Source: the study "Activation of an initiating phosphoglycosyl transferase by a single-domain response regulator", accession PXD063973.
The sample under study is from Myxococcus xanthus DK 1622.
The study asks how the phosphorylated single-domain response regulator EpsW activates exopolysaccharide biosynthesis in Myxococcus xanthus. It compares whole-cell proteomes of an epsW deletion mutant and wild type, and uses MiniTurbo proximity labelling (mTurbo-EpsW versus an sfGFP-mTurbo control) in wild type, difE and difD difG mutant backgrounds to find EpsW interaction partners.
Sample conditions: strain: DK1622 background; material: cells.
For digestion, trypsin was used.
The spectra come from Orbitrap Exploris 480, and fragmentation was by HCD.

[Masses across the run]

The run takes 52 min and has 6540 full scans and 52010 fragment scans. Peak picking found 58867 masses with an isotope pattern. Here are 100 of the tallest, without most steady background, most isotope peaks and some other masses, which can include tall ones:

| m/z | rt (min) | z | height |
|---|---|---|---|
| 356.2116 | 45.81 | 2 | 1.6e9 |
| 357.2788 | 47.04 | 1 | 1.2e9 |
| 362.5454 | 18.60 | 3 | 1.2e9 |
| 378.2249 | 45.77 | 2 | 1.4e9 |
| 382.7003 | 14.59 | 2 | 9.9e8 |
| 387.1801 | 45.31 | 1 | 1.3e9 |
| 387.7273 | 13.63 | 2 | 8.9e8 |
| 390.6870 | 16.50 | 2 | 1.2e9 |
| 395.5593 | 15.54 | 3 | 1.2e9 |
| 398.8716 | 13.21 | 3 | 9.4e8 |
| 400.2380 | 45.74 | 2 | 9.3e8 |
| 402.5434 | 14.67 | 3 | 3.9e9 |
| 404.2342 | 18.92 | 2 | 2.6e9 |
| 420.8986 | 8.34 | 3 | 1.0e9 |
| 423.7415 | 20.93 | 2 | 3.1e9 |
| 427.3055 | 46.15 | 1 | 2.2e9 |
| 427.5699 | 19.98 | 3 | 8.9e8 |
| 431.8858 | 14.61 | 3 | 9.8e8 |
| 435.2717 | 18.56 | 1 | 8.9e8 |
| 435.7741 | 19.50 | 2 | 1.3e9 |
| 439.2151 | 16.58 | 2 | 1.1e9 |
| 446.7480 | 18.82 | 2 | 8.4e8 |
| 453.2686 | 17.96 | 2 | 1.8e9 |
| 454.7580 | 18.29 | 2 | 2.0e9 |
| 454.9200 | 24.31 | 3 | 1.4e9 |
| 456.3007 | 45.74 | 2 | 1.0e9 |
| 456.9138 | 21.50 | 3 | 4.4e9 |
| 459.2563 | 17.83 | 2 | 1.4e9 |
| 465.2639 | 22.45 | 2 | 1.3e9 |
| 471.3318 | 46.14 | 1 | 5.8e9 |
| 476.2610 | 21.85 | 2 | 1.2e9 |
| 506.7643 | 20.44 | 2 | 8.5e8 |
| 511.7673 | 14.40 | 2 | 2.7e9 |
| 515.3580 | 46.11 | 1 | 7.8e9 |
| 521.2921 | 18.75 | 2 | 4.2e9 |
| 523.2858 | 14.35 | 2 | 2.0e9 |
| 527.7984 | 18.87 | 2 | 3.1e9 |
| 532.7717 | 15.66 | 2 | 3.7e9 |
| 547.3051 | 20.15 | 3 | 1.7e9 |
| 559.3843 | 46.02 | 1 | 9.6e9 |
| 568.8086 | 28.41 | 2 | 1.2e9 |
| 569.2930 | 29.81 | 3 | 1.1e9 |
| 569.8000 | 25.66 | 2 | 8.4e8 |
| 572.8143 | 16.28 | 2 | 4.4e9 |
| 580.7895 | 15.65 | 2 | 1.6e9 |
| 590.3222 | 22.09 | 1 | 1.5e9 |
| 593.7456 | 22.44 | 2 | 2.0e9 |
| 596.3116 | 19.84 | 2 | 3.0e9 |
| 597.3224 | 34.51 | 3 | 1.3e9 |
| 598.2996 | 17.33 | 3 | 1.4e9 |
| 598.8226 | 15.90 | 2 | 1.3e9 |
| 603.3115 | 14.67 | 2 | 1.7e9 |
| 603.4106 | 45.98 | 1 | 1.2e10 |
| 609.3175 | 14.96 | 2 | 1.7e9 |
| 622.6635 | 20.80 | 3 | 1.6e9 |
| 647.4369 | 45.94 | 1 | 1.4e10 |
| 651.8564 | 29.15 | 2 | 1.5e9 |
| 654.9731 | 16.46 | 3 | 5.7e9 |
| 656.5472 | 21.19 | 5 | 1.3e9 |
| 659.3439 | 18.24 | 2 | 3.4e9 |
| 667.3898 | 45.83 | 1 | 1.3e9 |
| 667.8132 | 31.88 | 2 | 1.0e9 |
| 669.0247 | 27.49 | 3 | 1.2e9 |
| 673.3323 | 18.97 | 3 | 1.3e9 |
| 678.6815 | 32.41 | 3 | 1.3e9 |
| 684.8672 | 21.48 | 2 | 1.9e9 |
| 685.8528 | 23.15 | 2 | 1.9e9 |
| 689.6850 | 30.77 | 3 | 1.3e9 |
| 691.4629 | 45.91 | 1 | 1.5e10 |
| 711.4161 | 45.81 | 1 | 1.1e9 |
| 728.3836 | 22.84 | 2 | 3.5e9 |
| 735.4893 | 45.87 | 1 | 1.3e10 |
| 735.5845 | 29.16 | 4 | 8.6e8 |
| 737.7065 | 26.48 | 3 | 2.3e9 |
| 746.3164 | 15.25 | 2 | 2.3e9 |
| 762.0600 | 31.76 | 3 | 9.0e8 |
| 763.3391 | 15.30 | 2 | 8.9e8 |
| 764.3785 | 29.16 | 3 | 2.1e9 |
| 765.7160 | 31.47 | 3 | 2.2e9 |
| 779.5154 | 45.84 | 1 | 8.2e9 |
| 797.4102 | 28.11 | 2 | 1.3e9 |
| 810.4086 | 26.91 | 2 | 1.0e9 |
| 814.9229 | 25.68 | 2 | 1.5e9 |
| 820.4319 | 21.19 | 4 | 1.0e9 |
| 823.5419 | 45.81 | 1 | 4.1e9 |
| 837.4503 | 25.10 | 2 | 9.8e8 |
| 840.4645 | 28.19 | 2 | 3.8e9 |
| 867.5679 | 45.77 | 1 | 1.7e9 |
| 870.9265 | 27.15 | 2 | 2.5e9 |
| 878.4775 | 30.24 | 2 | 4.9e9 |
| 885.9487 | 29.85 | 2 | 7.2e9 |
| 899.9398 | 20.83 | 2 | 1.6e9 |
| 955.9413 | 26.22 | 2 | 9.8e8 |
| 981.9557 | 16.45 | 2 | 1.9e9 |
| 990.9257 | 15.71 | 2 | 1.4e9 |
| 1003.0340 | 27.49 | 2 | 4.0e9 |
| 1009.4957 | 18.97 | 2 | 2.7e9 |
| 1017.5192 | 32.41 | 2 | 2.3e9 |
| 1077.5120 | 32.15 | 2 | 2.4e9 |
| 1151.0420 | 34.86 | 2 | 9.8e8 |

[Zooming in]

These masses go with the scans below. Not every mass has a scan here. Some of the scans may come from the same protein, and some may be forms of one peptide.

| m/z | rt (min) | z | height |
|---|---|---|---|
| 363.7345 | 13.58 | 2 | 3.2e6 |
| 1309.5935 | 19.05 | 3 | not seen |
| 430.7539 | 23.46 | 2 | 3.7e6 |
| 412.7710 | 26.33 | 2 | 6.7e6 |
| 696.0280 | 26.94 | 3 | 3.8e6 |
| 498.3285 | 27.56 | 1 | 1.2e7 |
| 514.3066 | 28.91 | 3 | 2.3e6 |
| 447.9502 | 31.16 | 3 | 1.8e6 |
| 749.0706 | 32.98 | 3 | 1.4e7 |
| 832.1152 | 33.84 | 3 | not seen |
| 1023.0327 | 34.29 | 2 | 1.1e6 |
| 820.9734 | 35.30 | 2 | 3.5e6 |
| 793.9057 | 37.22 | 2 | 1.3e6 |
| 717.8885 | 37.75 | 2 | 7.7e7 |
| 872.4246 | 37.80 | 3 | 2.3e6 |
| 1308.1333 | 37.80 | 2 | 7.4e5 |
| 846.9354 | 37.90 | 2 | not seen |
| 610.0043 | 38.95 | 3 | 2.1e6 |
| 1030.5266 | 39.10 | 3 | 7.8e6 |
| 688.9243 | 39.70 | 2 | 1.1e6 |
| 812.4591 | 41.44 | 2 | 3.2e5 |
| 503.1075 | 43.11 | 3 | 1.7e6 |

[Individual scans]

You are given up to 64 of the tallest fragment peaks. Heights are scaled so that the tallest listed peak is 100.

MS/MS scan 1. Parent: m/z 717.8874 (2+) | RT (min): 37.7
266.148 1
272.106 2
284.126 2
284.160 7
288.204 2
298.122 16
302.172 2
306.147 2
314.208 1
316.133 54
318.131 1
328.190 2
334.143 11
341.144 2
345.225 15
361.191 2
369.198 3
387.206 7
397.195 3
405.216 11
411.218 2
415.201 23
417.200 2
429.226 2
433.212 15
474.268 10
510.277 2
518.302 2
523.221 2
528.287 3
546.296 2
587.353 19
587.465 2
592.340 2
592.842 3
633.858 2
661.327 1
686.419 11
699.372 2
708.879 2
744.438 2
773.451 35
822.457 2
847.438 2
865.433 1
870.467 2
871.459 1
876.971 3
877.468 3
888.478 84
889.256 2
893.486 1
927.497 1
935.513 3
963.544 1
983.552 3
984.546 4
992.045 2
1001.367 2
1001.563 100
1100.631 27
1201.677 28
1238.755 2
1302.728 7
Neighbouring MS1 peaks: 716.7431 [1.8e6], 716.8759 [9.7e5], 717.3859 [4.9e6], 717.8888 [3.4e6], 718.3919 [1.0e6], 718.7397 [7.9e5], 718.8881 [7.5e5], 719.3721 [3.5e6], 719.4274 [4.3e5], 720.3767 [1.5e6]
Peptide matches: no confident match
Part of the spectrum fits: MTTVIDSVLEGLR, 2+, precursor 717.39. Ions: y2 288.204, b3 334.143, y3 345.225, b4 433.212, y4 474.268, b5 546.296, y5 587.353, b6 661.327, y6 686.419, y7 773.451, y8 888.478, y9 1001.563, y10 1100.631, y11 1201.677, y12 1302.728

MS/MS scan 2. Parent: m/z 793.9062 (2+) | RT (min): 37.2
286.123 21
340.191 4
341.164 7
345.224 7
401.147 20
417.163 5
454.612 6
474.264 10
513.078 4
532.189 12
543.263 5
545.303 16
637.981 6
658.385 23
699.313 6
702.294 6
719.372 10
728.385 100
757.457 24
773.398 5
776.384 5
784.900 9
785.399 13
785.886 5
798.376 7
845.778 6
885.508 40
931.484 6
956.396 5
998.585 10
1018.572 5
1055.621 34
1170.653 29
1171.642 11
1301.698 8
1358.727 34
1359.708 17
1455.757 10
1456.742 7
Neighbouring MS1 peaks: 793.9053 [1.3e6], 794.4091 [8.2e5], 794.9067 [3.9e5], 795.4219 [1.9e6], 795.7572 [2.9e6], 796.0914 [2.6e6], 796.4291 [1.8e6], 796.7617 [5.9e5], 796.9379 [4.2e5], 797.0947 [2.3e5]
Peptide matches:
* MPGMDGLQVLAEVAR, 99%
Ions assigned:
| m/z | ion |
|---|---|
| 728.385 | y14^2+ |
| 885.508 | y8 |
| 1358.727 | y13 |
| 1055.621 | y10 |
| 1170.653 | y11 |
| 757.457 | y7 |
| 658.385 | y6 |
| 286.123 | b3 |
| 401.147 | int(PGMD) |
| 545.303 | y5 |
| 785.399 | precursor-NH3^2+ |
| 532.189 | b5 |
| 998.585 | y9 |
| 719.372 | y14-H2O^2+ |
| 1455.757 | y14 |
| 474.264 | y4 |
| 784.900 | precursor-H2O^2+ |
| 1301.698 | y12 |
| 345.224 | y3 |
| 702.294 | b7 |
| 417.163 | b4 |

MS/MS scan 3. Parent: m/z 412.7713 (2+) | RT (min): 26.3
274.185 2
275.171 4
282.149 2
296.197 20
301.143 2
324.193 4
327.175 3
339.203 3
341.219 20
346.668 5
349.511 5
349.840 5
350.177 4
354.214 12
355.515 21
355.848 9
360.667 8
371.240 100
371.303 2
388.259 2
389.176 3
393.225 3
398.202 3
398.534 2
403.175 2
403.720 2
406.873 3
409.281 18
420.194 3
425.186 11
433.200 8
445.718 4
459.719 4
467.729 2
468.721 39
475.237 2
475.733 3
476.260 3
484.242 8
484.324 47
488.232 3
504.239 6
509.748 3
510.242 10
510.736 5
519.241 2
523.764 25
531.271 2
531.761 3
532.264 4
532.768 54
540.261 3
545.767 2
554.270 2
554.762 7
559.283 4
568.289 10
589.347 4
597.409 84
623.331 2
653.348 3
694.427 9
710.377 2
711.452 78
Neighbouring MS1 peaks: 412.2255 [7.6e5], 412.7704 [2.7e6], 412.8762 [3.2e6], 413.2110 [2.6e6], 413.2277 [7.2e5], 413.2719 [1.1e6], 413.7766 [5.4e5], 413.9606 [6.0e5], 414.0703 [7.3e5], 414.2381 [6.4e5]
Peptide matches:
* INLLPVR, 99%
Ions assigned:
| m/z | ion |
|---|---|
| 371.240 | y3 |
| 597.409 | y5 |
| 711.452 | y6 |
| 484.324 | y4 |
| 341.219 | b3 |
| 354.214 | y3-NH3 |
| 694.427 | y6-NH3 |
| 324.193 | b3-NH3 |
| 274.185 | y2 |

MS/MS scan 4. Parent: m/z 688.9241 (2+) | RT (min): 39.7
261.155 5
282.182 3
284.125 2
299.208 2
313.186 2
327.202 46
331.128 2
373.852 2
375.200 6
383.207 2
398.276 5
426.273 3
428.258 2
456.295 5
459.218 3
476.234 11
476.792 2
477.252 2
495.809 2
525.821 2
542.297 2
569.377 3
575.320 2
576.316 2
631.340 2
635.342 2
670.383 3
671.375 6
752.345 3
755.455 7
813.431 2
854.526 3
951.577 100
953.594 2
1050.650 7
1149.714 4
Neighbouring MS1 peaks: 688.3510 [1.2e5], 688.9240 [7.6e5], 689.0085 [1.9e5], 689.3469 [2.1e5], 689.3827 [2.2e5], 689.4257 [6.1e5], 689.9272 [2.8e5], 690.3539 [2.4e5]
Peptide matches:
* LNVVPVWIPALR, 99%
Ions assigned:
| m/z | ion |
|---|---|
| 951.577 | y8 |
| 327.202 | b3 |
| 755.455 | y6 |
| 1050.650 | y9 |
| 456.295 | y4 |
| 398.276 | a4 |
| 1149.714 | y10 |
| 569.377 | y5 |
| 282.182 | int(IPA) |
| 854.526 | y7 |
| 426.273 | b4 |
| 313.186 | int(NVV) |
| 383.207 | int(PVW) |
| 525.821 | y9^2+ |
| 299.208 | a3 |

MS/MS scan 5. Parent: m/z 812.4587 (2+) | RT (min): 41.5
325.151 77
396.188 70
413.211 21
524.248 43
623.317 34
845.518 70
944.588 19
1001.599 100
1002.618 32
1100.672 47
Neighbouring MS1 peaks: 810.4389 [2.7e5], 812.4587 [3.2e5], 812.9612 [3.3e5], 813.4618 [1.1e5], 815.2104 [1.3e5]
Peptide matches:
* (pyro)-QVGGAQVGVPILVEFK, 90%
Ions assigned:
| m/z | ion |
|---|---|
| 1001.599 | y9 |
| 325.151 | b4 |
| 845.518 | y7 |
| 396.188 | b5 |
| 1100.672 | y10 |
| 524.248 | b6 |
| 623.317 | b7 |
| 944.588 | y8 |

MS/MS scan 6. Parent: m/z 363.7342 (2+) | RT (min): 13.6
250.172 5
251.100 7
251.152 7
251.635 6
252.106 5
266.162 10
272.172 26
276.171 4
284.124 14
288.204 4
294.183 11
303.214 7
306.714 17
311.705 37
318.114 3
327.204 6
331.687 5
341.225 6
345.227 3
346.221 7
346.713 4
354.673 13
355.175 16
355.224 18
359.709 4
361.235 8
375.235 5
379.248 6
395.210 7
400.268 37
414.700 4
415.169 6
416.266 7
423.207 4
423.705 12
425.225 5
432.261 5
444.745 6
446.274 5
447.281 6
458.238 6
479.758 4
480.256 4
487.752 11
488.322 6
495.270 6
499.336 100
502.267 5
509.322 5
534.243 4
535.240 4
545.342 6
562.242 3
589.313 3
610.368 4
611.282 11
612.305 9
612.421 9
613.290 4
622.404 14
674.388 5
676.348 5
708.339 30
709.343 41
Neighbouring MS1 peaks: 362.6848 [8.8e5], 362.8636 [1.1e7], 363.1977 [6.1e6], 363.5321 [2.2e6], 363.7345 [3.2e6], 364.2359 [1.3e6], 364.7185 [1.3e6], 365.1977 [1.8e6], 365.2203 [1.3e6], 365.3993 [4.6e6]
Peptide matches:
* GGLVPRK, 45%
Ions assigned:
| m/z | ion |
|---|---|
| 499.336 | y4 |
| 400.268 | y3 |
| 355.224 | precursor-NH3^2+ |
| 306.714 | y5^2+ |
| 612.421 | y5 |
| 303.214 | y2 |
| 327.204 | b4 |
| 250.172 | y4^2+ |

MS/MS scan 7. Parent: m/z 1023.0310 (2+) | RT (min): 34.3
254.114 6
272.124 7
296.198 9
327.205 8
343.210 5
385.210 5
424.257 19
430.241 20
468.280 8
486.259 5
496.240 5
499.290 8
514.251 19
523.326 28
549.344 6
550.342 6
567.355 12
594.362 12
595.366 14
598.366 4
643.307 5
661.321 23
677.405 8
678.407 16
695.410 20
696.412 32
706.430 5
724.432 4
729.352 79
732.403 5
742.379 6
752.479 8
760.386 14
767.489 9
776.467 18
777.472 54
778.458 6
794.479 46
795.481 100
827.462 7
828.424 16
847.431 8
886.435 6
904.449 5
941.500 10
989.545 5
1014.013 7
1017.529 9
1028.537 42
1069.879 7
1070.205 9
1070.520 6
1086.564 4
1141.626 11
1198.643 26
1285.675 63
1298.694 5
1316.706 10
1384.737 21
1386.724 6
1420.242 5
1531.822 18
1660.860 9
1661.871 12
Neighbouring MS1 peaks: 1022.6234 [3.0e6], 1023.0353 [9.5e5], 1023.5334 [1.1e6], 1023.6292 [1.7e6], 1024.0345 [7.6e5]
Peptide matches:
* PSSLEFVSGISLVPSDSPAR, 99%
Ions assigned:
| m/z | ion |
|---|---|
| 729.352 | y7 |
| 1285.675 | y13 |
| 1028.537 | y10 |
| 1198.643 | y12 |
| 661.321 | b6 |
| 1384.737 | y14 |
| 430.241 | y4 |
| 514.251 | b5 |
| 1531.822 | y15 |
| 828.424 | y8 |
| 760.386 | b7 |
| 1661.871 | y16 iso1 |
| 1141.626 | y11 |
| 941.500 | y9 |
| 1316.706 | b13 |
| 1660.860 | y16 |
| 1017.529 | b10 |
| 847.431 | b8 |
| 1014.013 | precursor-H2O^2+ |
| 272.124 | b3 |
| 742.379 | b7-H2O |
| 886.435 | b9-H2O |
| 254.114 | b3-H2O |
| 643.307 | b6-H2O |
| 486.259 | a5 |
| 1298.694 | b13-H2O |
| 385.210 | b4 |
| 343.210 | y3 |
| 904.449 | b9 |
| 496.240 | b5-H2O |
| 1086.564 | b11-H2O |

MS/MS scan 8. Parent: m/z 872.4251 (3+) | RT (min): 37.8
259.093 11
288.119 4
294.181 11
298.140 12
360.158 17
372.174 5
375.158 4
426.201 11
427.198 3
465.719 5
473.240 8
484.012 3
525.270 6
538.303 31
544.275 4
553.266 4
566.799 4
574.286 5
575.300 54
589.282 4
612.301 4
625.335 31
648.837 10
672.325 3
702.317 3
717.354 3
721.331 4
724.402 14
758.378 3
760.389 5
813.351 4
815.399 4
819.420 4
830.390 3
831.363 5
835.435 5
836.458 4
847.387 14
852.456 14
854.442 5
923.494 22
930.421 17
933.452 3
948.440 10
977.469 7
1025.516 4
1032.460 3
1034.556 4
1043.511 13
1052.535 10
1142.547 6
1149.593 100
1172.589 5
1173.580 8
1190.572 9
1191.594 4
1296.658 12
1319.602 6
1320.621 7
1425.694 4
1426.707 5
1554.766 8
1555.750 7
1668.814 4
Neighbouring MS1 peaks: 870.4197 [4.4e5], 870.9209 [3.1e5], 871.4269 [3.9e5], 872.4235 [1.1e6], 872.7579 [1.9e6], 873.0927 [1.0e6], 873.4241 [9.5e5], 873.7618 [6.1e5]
Peptide matches:
* VEMLTSDATIEEFPEAQVSPFFK, 99%
Ions assigned:
| m/z | ion |
|---|---|
| 1149.593 | y10 |
| 575.300 | y10^2+ |
| 625.335 | y5 |
| 538.303 | y4 |
| 923.494 | y8 |
| 360.158 | b3 |
| 930.421 | b9-H2O |
| 724.402 | y6 |
| 852.456 | y7 |
| 847.387 | b8 |
| 1043.511 | b10-H2O |
| 1296.658 | y11 |
| 298.140 | int(PEA) |
| 259.093 | int(EE) |
| 426.201 | int(PEAQ) |
| 294.181 | y2 |
| 648.837 | y11^2+ |
| 1052.535 | y9 |
| 948.440 | b9 |
| 1190.572 | b11 |
| 473.240 | b4 |
| 1554.766 | y13 |
| 1319.602 | b12 |
| 525.270 | int(PEAQV) |
| 574.286 | b5 |
| 1426.707 | y12 iso1 |
| 835.435 | y7-NH3 |
| 372.174 | int(IEE) |
| 612.301 | int(PEAQVS) |
| 1425.694 | y12 |
| 288.119 | int(DAT) |

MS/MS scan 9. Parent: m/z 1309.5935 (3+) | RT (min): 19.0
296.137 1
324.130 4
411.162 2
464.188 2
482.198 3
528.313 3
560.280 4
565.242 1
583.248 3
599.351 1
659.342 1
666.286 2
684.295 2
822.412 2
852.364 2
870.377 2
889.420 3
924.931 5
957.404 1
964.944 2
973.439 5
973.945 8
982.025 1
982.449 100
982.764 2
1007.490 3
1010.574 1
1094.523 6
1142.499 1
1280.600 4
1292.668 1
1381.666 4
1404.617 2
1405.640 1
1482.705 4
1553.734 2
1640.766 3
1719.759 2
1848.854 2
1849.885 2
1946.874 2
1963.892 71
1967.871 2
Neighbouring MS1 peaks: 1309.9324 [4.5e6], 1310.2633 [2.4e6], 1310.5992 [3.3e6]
Peptide matches: not identified

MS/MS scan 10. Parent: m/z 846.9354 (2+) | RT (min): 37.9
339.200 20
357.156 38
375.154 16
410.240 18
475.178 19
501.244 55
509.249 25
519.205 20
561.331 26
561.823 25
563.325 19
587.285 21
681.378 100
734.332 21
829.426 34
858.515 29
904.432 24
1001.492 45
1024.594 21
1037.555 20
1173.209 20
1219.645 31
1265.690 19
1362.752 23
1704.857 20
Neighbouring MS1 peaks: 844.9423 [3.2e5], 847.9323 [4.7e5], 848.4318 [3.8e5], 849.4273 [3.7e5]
Peptide matches: none found

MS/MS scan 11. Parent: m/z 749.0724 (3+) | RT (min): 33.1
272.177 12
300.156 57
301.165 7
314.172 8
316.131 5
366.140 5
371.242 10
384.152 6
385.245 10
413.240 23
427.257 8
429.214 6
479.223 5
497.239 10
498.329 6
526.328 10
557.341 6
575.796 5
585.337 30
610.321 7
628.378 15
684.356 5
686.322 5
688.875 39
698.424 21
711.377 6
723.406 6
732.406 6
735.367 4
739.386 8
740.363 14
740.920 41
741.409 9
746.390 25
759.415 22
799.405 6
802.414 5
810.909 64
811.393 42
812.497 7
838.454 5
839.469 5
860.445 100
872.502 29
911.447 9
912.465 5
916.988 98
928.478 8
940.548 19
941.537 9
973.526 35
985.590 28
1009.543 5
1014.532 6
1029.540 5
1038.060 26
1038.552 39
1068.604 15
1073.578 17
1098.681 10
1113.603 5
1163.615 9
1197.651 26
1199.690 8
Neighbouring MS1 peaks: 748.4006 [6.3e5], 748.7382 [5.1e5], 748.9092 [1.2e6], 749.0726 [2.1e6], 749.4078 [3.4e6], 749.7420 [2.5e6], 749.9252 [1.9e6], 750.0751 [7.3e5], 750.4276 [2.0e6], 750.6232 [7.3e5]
Peptide matches: no peptide assigned

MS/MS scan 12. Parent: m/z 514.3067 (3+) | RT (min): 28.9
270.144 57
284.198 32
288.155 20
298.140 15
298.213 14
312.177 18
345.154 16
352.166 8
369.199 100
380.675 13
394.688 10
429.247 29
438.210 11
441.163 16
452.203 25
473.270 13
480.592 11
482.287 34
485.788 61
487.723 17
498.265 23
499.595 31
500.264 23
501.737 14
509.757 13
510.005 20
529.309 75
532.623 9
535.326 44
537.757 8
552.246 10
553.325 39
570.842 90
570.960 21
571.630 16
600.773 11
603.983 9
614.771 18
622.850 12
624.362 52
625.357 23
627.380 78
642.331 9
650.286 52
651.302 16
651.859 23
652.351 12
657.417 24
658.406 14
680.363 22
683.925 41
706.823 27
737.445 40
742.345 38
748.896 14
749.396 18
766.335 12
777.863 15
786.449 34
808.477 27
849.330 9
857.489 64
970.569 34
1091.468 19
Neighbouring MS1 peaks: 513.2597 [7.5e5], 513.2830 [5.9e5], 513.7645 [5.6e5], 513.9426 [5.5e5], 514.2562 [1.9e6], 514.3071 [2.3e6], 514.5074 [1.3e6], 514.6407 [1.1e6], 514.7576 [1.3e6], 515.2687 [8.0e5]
Peptide matches:
* SSLLAVLAEKPSVAR, 99%
Ions assigned:
| m/z | ion |
|---|---|
| 570.842 | y11^2+ |
| 627.380 | y12^2+ |
| 529.309 | y5 |
| 857.489 | y8 |
| 485.788 | y9^2+ |
| 270.144 | b3-H2O |
| 535.326 | y10^2+ |
| 683.925 | y13^2+ |
| 970.569 | y9 |
| 786.449 | y7 |
| 284.198 | int(LAV) |
| 429.247 | y8^2+ |
| 288.155 | b3 |
| 298.213 | int(LLA) |
Probably co-isolated: EDVDVHDGLEHALAALGHR, 4+, precursor 514.26. Ions: y2 312.177, y3 369.199, y4 482.287, y5 553.325, y6 624.362, y7 737.445, y8 808.477

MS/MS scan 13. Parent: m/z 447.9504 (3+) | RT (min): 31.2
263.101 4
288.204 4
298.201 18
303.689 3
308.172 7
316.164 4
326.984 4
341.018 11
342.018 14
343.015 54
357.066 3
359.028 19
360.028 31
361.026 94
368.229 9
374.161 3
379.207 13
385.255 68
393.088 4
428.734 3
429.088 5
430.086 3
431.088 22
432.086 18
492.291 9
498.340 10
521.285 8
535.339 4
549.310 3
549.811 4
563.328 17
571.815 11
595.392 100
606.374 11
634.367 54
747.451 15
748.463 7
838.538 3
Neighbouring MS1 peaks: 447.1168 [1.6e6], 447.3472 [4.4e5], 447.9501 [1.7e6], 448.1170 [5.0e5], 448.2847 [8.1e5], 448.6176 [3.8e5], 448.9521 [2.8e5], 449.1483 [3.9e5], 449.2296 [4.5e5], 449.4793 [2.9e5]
Peptide matches:
* GIHAIAALPLPIR, 99%
Ions assigned:
| m/z | ion |
|---|---|
| 595.392 | y5 |
| 385.255 | y3 |
| 634.367 | b7 |
| 298.201 | y5^2+ |
| 563.328 | b6 |
| 747.451 | b8 |
| 379.207 | b4 |
| 606.374 | a7 |
| 498.340 | y4 |
| 368.229 | y3-NH3 |
| 492.291 | b5 |
| 308.172 | b3 |
| 535.339 | a6 |
| 288.204 | y2 |

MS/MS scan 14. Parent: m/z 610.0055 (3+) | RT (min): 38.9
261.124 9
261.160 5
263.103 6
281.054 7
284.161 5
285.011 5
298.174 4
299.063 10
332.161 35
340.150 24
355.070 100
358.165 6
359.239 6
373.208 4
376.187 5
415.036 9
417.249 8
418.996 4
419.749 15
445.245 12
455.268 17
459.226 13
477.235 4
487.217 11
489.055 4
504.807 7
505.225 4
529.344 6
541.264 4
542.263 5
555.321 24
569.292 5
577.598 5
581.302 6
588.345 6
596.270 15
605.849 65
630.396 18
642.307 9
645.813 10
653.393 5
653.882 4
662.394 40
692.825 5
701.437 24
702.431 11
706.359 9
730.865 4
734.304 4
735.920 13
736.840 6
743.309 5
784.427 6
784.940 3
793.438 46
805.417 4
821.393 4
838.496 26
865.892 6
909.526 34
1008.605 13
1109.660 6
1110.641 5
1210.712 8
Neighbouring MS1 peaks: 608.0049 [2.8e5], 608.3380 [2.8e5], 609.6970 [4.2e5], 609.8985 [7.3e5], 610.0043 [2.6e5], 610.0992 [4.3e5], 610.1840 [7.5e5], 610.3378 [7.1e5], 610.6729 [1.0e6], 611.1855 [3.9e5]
Peptide matches:
* EIDFLTTVAHATAVALR, 99%
Ions assigned:
| m/z | ion |
|---|---|
| 605.849 | y12^2+ |
| 793.438 | y15^2+ |
| 662.394 | y13^2+ |
| 909.526 | y9 |
| 838.496 | y8 |
| 555.321 | y11^2+ |
| 701.437 | y7 |
| 340.150 | b3-H2O |
| 630.396 | y6 |
| 455.268 | y9^2+ |
| 419.749 | y8^2+ |
| 735.920 | y14^2+ |
| 1008.605 | y10 |
| 487.217 | b4-H2O |
| 1210.712 | y12 |
| 504.807 | y10^2+ |
| 263.103 | int(DF) |
| 784.427 | y15-H2O^2+ |
| 529.344 | y5 |
| 1109.660 | y11 |
| 358.165 | b3 |
| 359.239 | y3 |
| 376.187 | int(IDF) |
| 653.393 | y13-H2O^2+ |
| 261.160 | int(FL) |
| 505.225 | b4 |
| 653.882 | y13-NH3^2+ |
| 477.235 | a4 |
| 373.208 | int(TTVA) |
| 784.940 | y15-NH3^2+ |

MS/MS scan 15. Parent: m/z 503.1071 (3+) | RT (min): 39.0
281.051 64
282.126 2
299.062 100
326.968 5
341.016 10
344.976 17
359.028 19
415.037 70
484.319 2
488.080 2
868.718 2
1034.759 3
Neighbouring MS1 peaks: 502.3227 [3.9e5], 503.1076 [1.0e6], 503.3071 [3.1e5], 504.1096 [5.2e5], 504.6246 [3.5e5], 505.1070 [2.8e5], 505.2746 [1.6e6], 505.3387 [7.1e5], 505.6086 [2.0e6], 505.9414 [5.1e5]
Peptide matches: no reliable match

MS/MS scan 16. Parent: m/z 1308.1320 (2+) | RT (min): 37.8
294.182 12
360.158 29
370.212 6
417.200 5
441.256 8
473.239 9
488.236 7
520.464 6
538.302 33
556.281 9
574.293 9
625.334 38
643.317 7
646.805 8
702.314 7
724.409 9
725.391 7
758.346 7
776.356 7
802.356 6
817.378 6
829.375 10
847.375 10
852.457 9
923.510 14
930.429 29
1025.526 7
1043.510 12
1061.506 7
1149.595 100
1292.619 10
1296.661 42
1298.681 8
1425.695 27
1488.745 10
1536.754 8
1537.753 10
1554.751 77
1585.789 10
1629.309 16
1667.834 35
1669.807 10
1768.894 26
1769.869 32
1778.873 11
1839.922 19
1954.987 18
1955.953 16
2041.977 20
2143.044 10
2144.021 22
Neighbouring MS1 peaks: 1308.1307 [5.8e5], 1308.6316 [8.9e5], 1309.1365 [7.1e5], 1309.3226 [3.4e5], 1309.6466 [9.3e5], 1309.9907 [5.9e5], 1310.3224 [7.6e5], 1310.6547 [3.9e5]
Same neutral mass as scan 8, at another charge and at about the same time. The peaks in common include that scan's y5, y6, y7, y8, y10, y11, y12 and y13.
Peptide matches:
* VEMLTSDATIEEFPEAQVSPFFK, 99%
Ions assigned:
| m/z | ion |
|---|---|
| 1149.595 | y10 |
| 1554.751 | y13 |
| 1296.661 | y11 |
| 625.334 | y5 |
| 1667.834 | y14 |
| 538.302 | y4 |
| 360.158 | b3 |
| 930.429 | b9-H2O |
| 1425.695 | y12 |
| 1768.894 | y15 |
| 2041.977 | y18 |
| 1839.922 | y16 |
| 923.510 | y8 |
| 294.182 | y2 |
| 1043.510 | b10-H2O |
| 1537.753 | y13-H2O iso1 |
| 847.375 | b8 |
| 2143.044 | y19 |
| 829.375 | b8-H2O |
| 724.409 | y6 |
| 852.457 | y7 |
| 556.281 | b5-H2O |
| 473.239 | b4 |
| 574.293 | b5 |
| 441.256 | y3 |
| 1536.754 | y13-H2O |
| 758.346 | b7-H2O |
| 643.317 | b6-H2O |
| 776.356 | b7 |
| 1061.506 | b10 |
| 417.200 | int(LTSD) |

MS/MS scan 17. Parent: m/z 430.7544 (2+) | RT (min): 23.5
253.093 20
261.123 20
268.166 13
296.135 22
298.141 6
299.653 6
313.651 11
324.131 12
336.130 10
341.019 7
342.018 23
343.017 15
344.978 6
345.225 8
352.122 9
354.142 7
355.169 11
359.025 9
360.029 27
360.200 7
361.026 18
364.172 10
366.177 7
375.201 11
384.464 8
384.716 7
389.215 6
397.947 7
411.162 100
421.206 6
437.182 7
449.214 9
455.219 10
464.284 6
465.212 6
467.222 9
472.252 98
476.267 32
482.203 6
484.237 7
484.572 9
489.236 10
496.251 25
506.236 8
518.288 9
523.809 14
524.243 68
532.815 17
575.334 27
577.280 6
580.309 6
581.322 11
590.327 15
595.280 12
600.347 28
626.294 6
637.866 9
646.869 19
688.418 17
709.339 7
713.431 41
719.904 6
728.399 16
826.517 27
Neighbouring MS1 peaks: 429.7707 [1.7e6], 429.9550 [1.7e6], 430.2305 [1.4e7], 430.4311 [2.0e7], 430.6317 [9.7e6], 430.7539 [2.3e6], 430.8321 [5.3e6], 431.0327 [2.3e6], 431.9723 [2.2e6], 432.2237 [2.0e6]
Peptide matches:
* ATLVMLGR, 90%
Ions assigned:
| m/z | ion |
|---|---|
| 476.267 | y4 |
| 575.334 | y5 |
| 688.418 | y6 |
| 268.166 | b3-H2O |
| 345.225 | y3 |
Probably co-isolated: SHADLAPYIDHTLLKPEAR, 5+, precursor 430.23. Ions: b3 296.135, y3 375.201, b4 411.162, y4 472.252, b5 524.243, b6 595.280, y5 600.347, y6 713.431, y7 826.517

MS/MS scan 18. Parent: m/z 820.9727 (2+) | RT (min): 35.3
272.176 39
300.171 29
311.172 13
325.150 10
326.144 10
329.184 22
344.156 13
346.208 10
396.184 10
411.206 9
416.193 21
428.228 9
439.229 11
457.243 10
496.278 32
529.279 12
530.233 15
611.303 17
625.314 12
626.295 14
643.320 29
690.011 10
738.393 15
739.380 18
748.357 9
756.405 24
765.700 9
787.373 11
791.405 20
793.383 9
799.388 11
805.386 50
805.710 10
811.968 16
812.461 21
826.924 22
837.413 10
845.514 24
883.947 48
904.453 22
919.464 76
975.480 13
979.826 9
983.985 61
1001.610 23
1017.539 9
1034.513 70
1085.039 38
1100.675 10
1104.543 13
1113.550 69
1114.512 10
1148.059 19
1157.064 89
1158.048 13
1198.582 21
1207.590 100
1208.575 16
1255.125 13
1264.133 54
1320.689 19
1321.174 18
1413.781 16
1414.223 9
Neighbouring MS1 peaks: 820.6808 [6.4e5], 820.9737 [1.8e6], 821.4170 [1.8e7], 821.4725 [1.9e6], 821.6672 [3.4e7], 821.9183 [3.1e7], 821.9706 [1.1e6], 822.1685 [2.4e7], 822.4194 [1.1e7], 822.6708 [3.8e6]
Relative to scan 5, the neutral mass is about 17.03 Da heavier. Shared peaks include that scan's y7, y9 and y10.
Peptide matches:
* QVGGAQVGVPILVEFK, 60%
Ions assigned:
| m/z | ion |
|---|---|
| 845.514 | y7 |
| 1001.610 | y9 |
| 812.461 | precursor-NH3^2+ |
| 811.968 | precursor-H2O^2+ |
| 325.150 | b4-NH3 |
| 396.184 | b5-NH3 |
| 1100.675 | y10 |

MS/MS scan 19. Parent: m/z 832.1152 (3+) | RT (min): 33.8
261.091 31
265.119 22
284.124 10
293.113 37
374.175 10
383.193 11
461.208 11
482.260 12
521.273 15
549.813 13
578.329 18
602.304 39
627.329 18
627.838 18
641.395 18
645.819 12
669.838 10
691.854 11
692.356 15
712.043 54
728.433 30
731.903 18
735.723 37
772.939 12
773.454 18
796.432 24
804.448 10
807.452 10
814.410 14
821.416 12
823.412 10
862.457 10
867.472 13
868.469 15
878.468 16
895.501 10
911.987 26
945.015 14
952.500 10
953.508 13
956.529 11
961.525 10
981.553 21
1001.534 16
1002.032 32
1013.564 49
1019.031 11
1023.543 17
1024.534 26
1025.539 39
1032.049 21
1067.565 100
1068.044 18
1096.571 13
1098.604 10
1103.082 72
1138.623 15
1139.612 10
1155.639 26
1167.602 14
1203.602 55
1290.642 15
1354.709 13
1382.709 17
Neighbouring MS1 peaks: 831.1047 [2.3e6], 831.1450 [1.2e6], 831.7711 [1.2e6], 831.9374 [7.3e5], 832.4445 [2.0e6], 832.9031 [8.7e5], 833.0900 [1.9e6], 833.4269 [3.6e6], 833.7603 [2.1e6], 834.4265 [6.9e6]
Peptide matches:
* VELAHGGTLFLDEVGDISPAVQVK, 90%
Ions assigned:
| m/z | ion |
|---|---|
| 1013.564 | y10 |
| 1025.539 | b10 |
| 728.433 | y7 |
| 627.329 | b12^2+ |
| 641.395 | y6 |
| 1068.044 | y21-H2O^2+ |
| 1382.709 | b13 |
| 878.468 | b9 |
| 692.356 | b13^2+ iso1 |
| 1138.623 | b11 |
| 956.529 | y9 |
| 691.854 | b13^2+ |
| 383.193 | b8^2+ |
| 669.838 | y13-H2O^2+ |
Probably co-isolated: MELSPGEVEQFIER, 2+, precursor 832.40. Ions: b2 261.091, b3 374.175, b4 461.208, y6 821.416, y10 1203.602

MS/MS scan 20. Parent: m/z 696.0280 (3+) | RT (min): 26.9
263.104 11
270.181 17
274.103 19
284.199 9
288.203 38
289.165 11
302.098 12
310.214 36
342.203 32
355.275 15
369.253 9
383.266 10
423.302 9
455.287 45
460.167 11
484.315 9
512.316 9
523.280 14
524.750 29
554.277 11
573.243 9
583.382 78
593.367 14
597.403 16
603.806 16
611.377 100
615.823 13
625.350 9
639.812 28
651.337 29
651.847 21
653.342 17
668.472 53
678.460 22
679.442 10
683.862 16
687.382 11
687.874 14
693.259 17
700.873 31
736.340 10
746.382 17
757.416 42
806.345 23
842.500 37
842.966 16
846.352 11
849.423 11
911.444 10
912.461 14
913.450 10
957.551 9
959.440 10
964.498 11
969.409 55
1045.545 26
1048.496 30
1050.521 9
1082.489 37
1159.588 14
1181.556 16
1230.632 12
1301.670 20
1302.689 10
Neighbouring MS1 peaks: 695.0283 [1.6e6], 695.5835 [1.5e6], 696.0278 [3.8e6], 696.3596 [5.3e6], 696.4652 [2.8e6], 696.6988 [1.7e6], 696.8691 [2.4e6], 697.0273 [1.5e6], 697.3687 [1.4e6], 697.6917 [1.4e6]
Peptide matches:
* SADEGIIVAASDDPTLKDLR, 99%
Ions assigned:
| m/z | ion |
|---|---|
| 757.416 | y14^2+ |
| 288.203 | y2 |
| 842.500 | y7 |
| 700.873 | y13^2+ |
| 651.337 | y12^2+ |
| 1301.670 | y12 |
| 274.103 | b3 |
| 1159.588 | y10 |
| 615.823 | y11^2+ |
| 302.098 | int(DEG) |
| 1230.632 | y11 |
| 964.498 | y18^2+ |
| 460.167 | b5 |
| 383.266 | int(GIIV) |
| 573.243 | b6 |
| 284.199 | int(GII) |

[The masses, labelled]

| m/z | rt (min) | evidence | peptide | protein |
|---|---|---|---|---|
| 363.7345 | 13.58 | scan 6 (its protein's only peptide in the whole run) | GGLVPRK (only a guess) | Restriction endonuclease (A0AAE6G367), if the peptide is right (rests on one peptide) |
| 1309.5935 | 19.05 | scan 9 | unassigned | - |
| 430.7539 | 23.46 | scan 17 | ATLVMLGR | histidine kinase (Q1CX90) |
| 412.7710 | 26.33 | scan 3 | INLLPVR | pilN |
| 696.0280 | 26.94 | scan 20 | SADEGIIVAASDDPTLKDLR | histidine kinase (Q1CX90) |
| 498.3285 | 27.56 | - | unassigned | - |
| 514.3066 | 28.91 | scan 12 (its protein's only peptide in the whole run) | SSLLAVLAEKPSVAR | ATP-dependent DNA helicase RecQ (A0AAE6FVD8) (rests on one peptide) |
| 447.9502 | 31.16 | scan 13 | GIHAIAALPLPIR | histidine kinase (Q1CX90) |
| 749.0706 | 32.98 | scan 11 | unassigned | - |
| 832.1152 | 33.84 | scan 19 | VELAHGGTLFLDEVGDISPAVQVK | frgC |
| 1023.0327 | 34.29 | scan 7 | PSSLEFVSGISLVPSDSPAR | histidine kinase (Q1CX90) |
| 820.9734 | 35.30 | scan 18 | QVGGAQVGVPILVEFK (uncertain) | pilN, if the peptide is right |
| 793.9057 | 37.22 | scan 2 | MPGMDGLQVLAEVAR | frgC |
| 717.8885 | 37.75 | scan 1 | unassigned | - |
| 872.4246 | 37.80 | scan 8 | VEMLTSDATIEEFPEAQVSPFFK | pilN |
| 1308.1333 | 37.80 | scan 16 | VEMLTSDATIEEFPEAQVSPFFK | pilN |
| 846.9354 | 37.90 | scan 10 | unassigned | - |
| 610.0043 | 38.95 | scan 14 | EIDFLTTVAHATAVALR | histidine kinase (Q1CX90) |
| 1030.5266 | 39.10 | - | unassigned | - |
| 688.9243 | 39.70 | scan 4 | LNVVPVWIPALR | frgC |
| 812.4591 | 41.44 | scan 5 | (pyro)-QVGGAQVGVPILVEFK | pilN |
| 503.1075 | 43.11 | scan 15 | unassigned | - |

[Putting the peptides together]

- Scans 2, 4 and 19: 3 peptides of Sigma-54 dependent DNA-binding response regulator FrgC (frgC, Q1DD85). These scans cover residues 60-74, 228-251 and 301-312 of its 466 residues.
- Scans 3, 5, 8 and 16: 3 peptides of PilN (pilN, Q306N5). These scans cover residues 5-11, 170-192 and 201-216 of its 225 residues. Scan 18 may belong here too.
- Scans 7, 13, 14, 17 and 20: 5 peptides of histidine kinase (MXAN_6866, Q1CX90). These scans cover residues 14-33, 176-203, 245-257 and 279-295 of its 672 residues.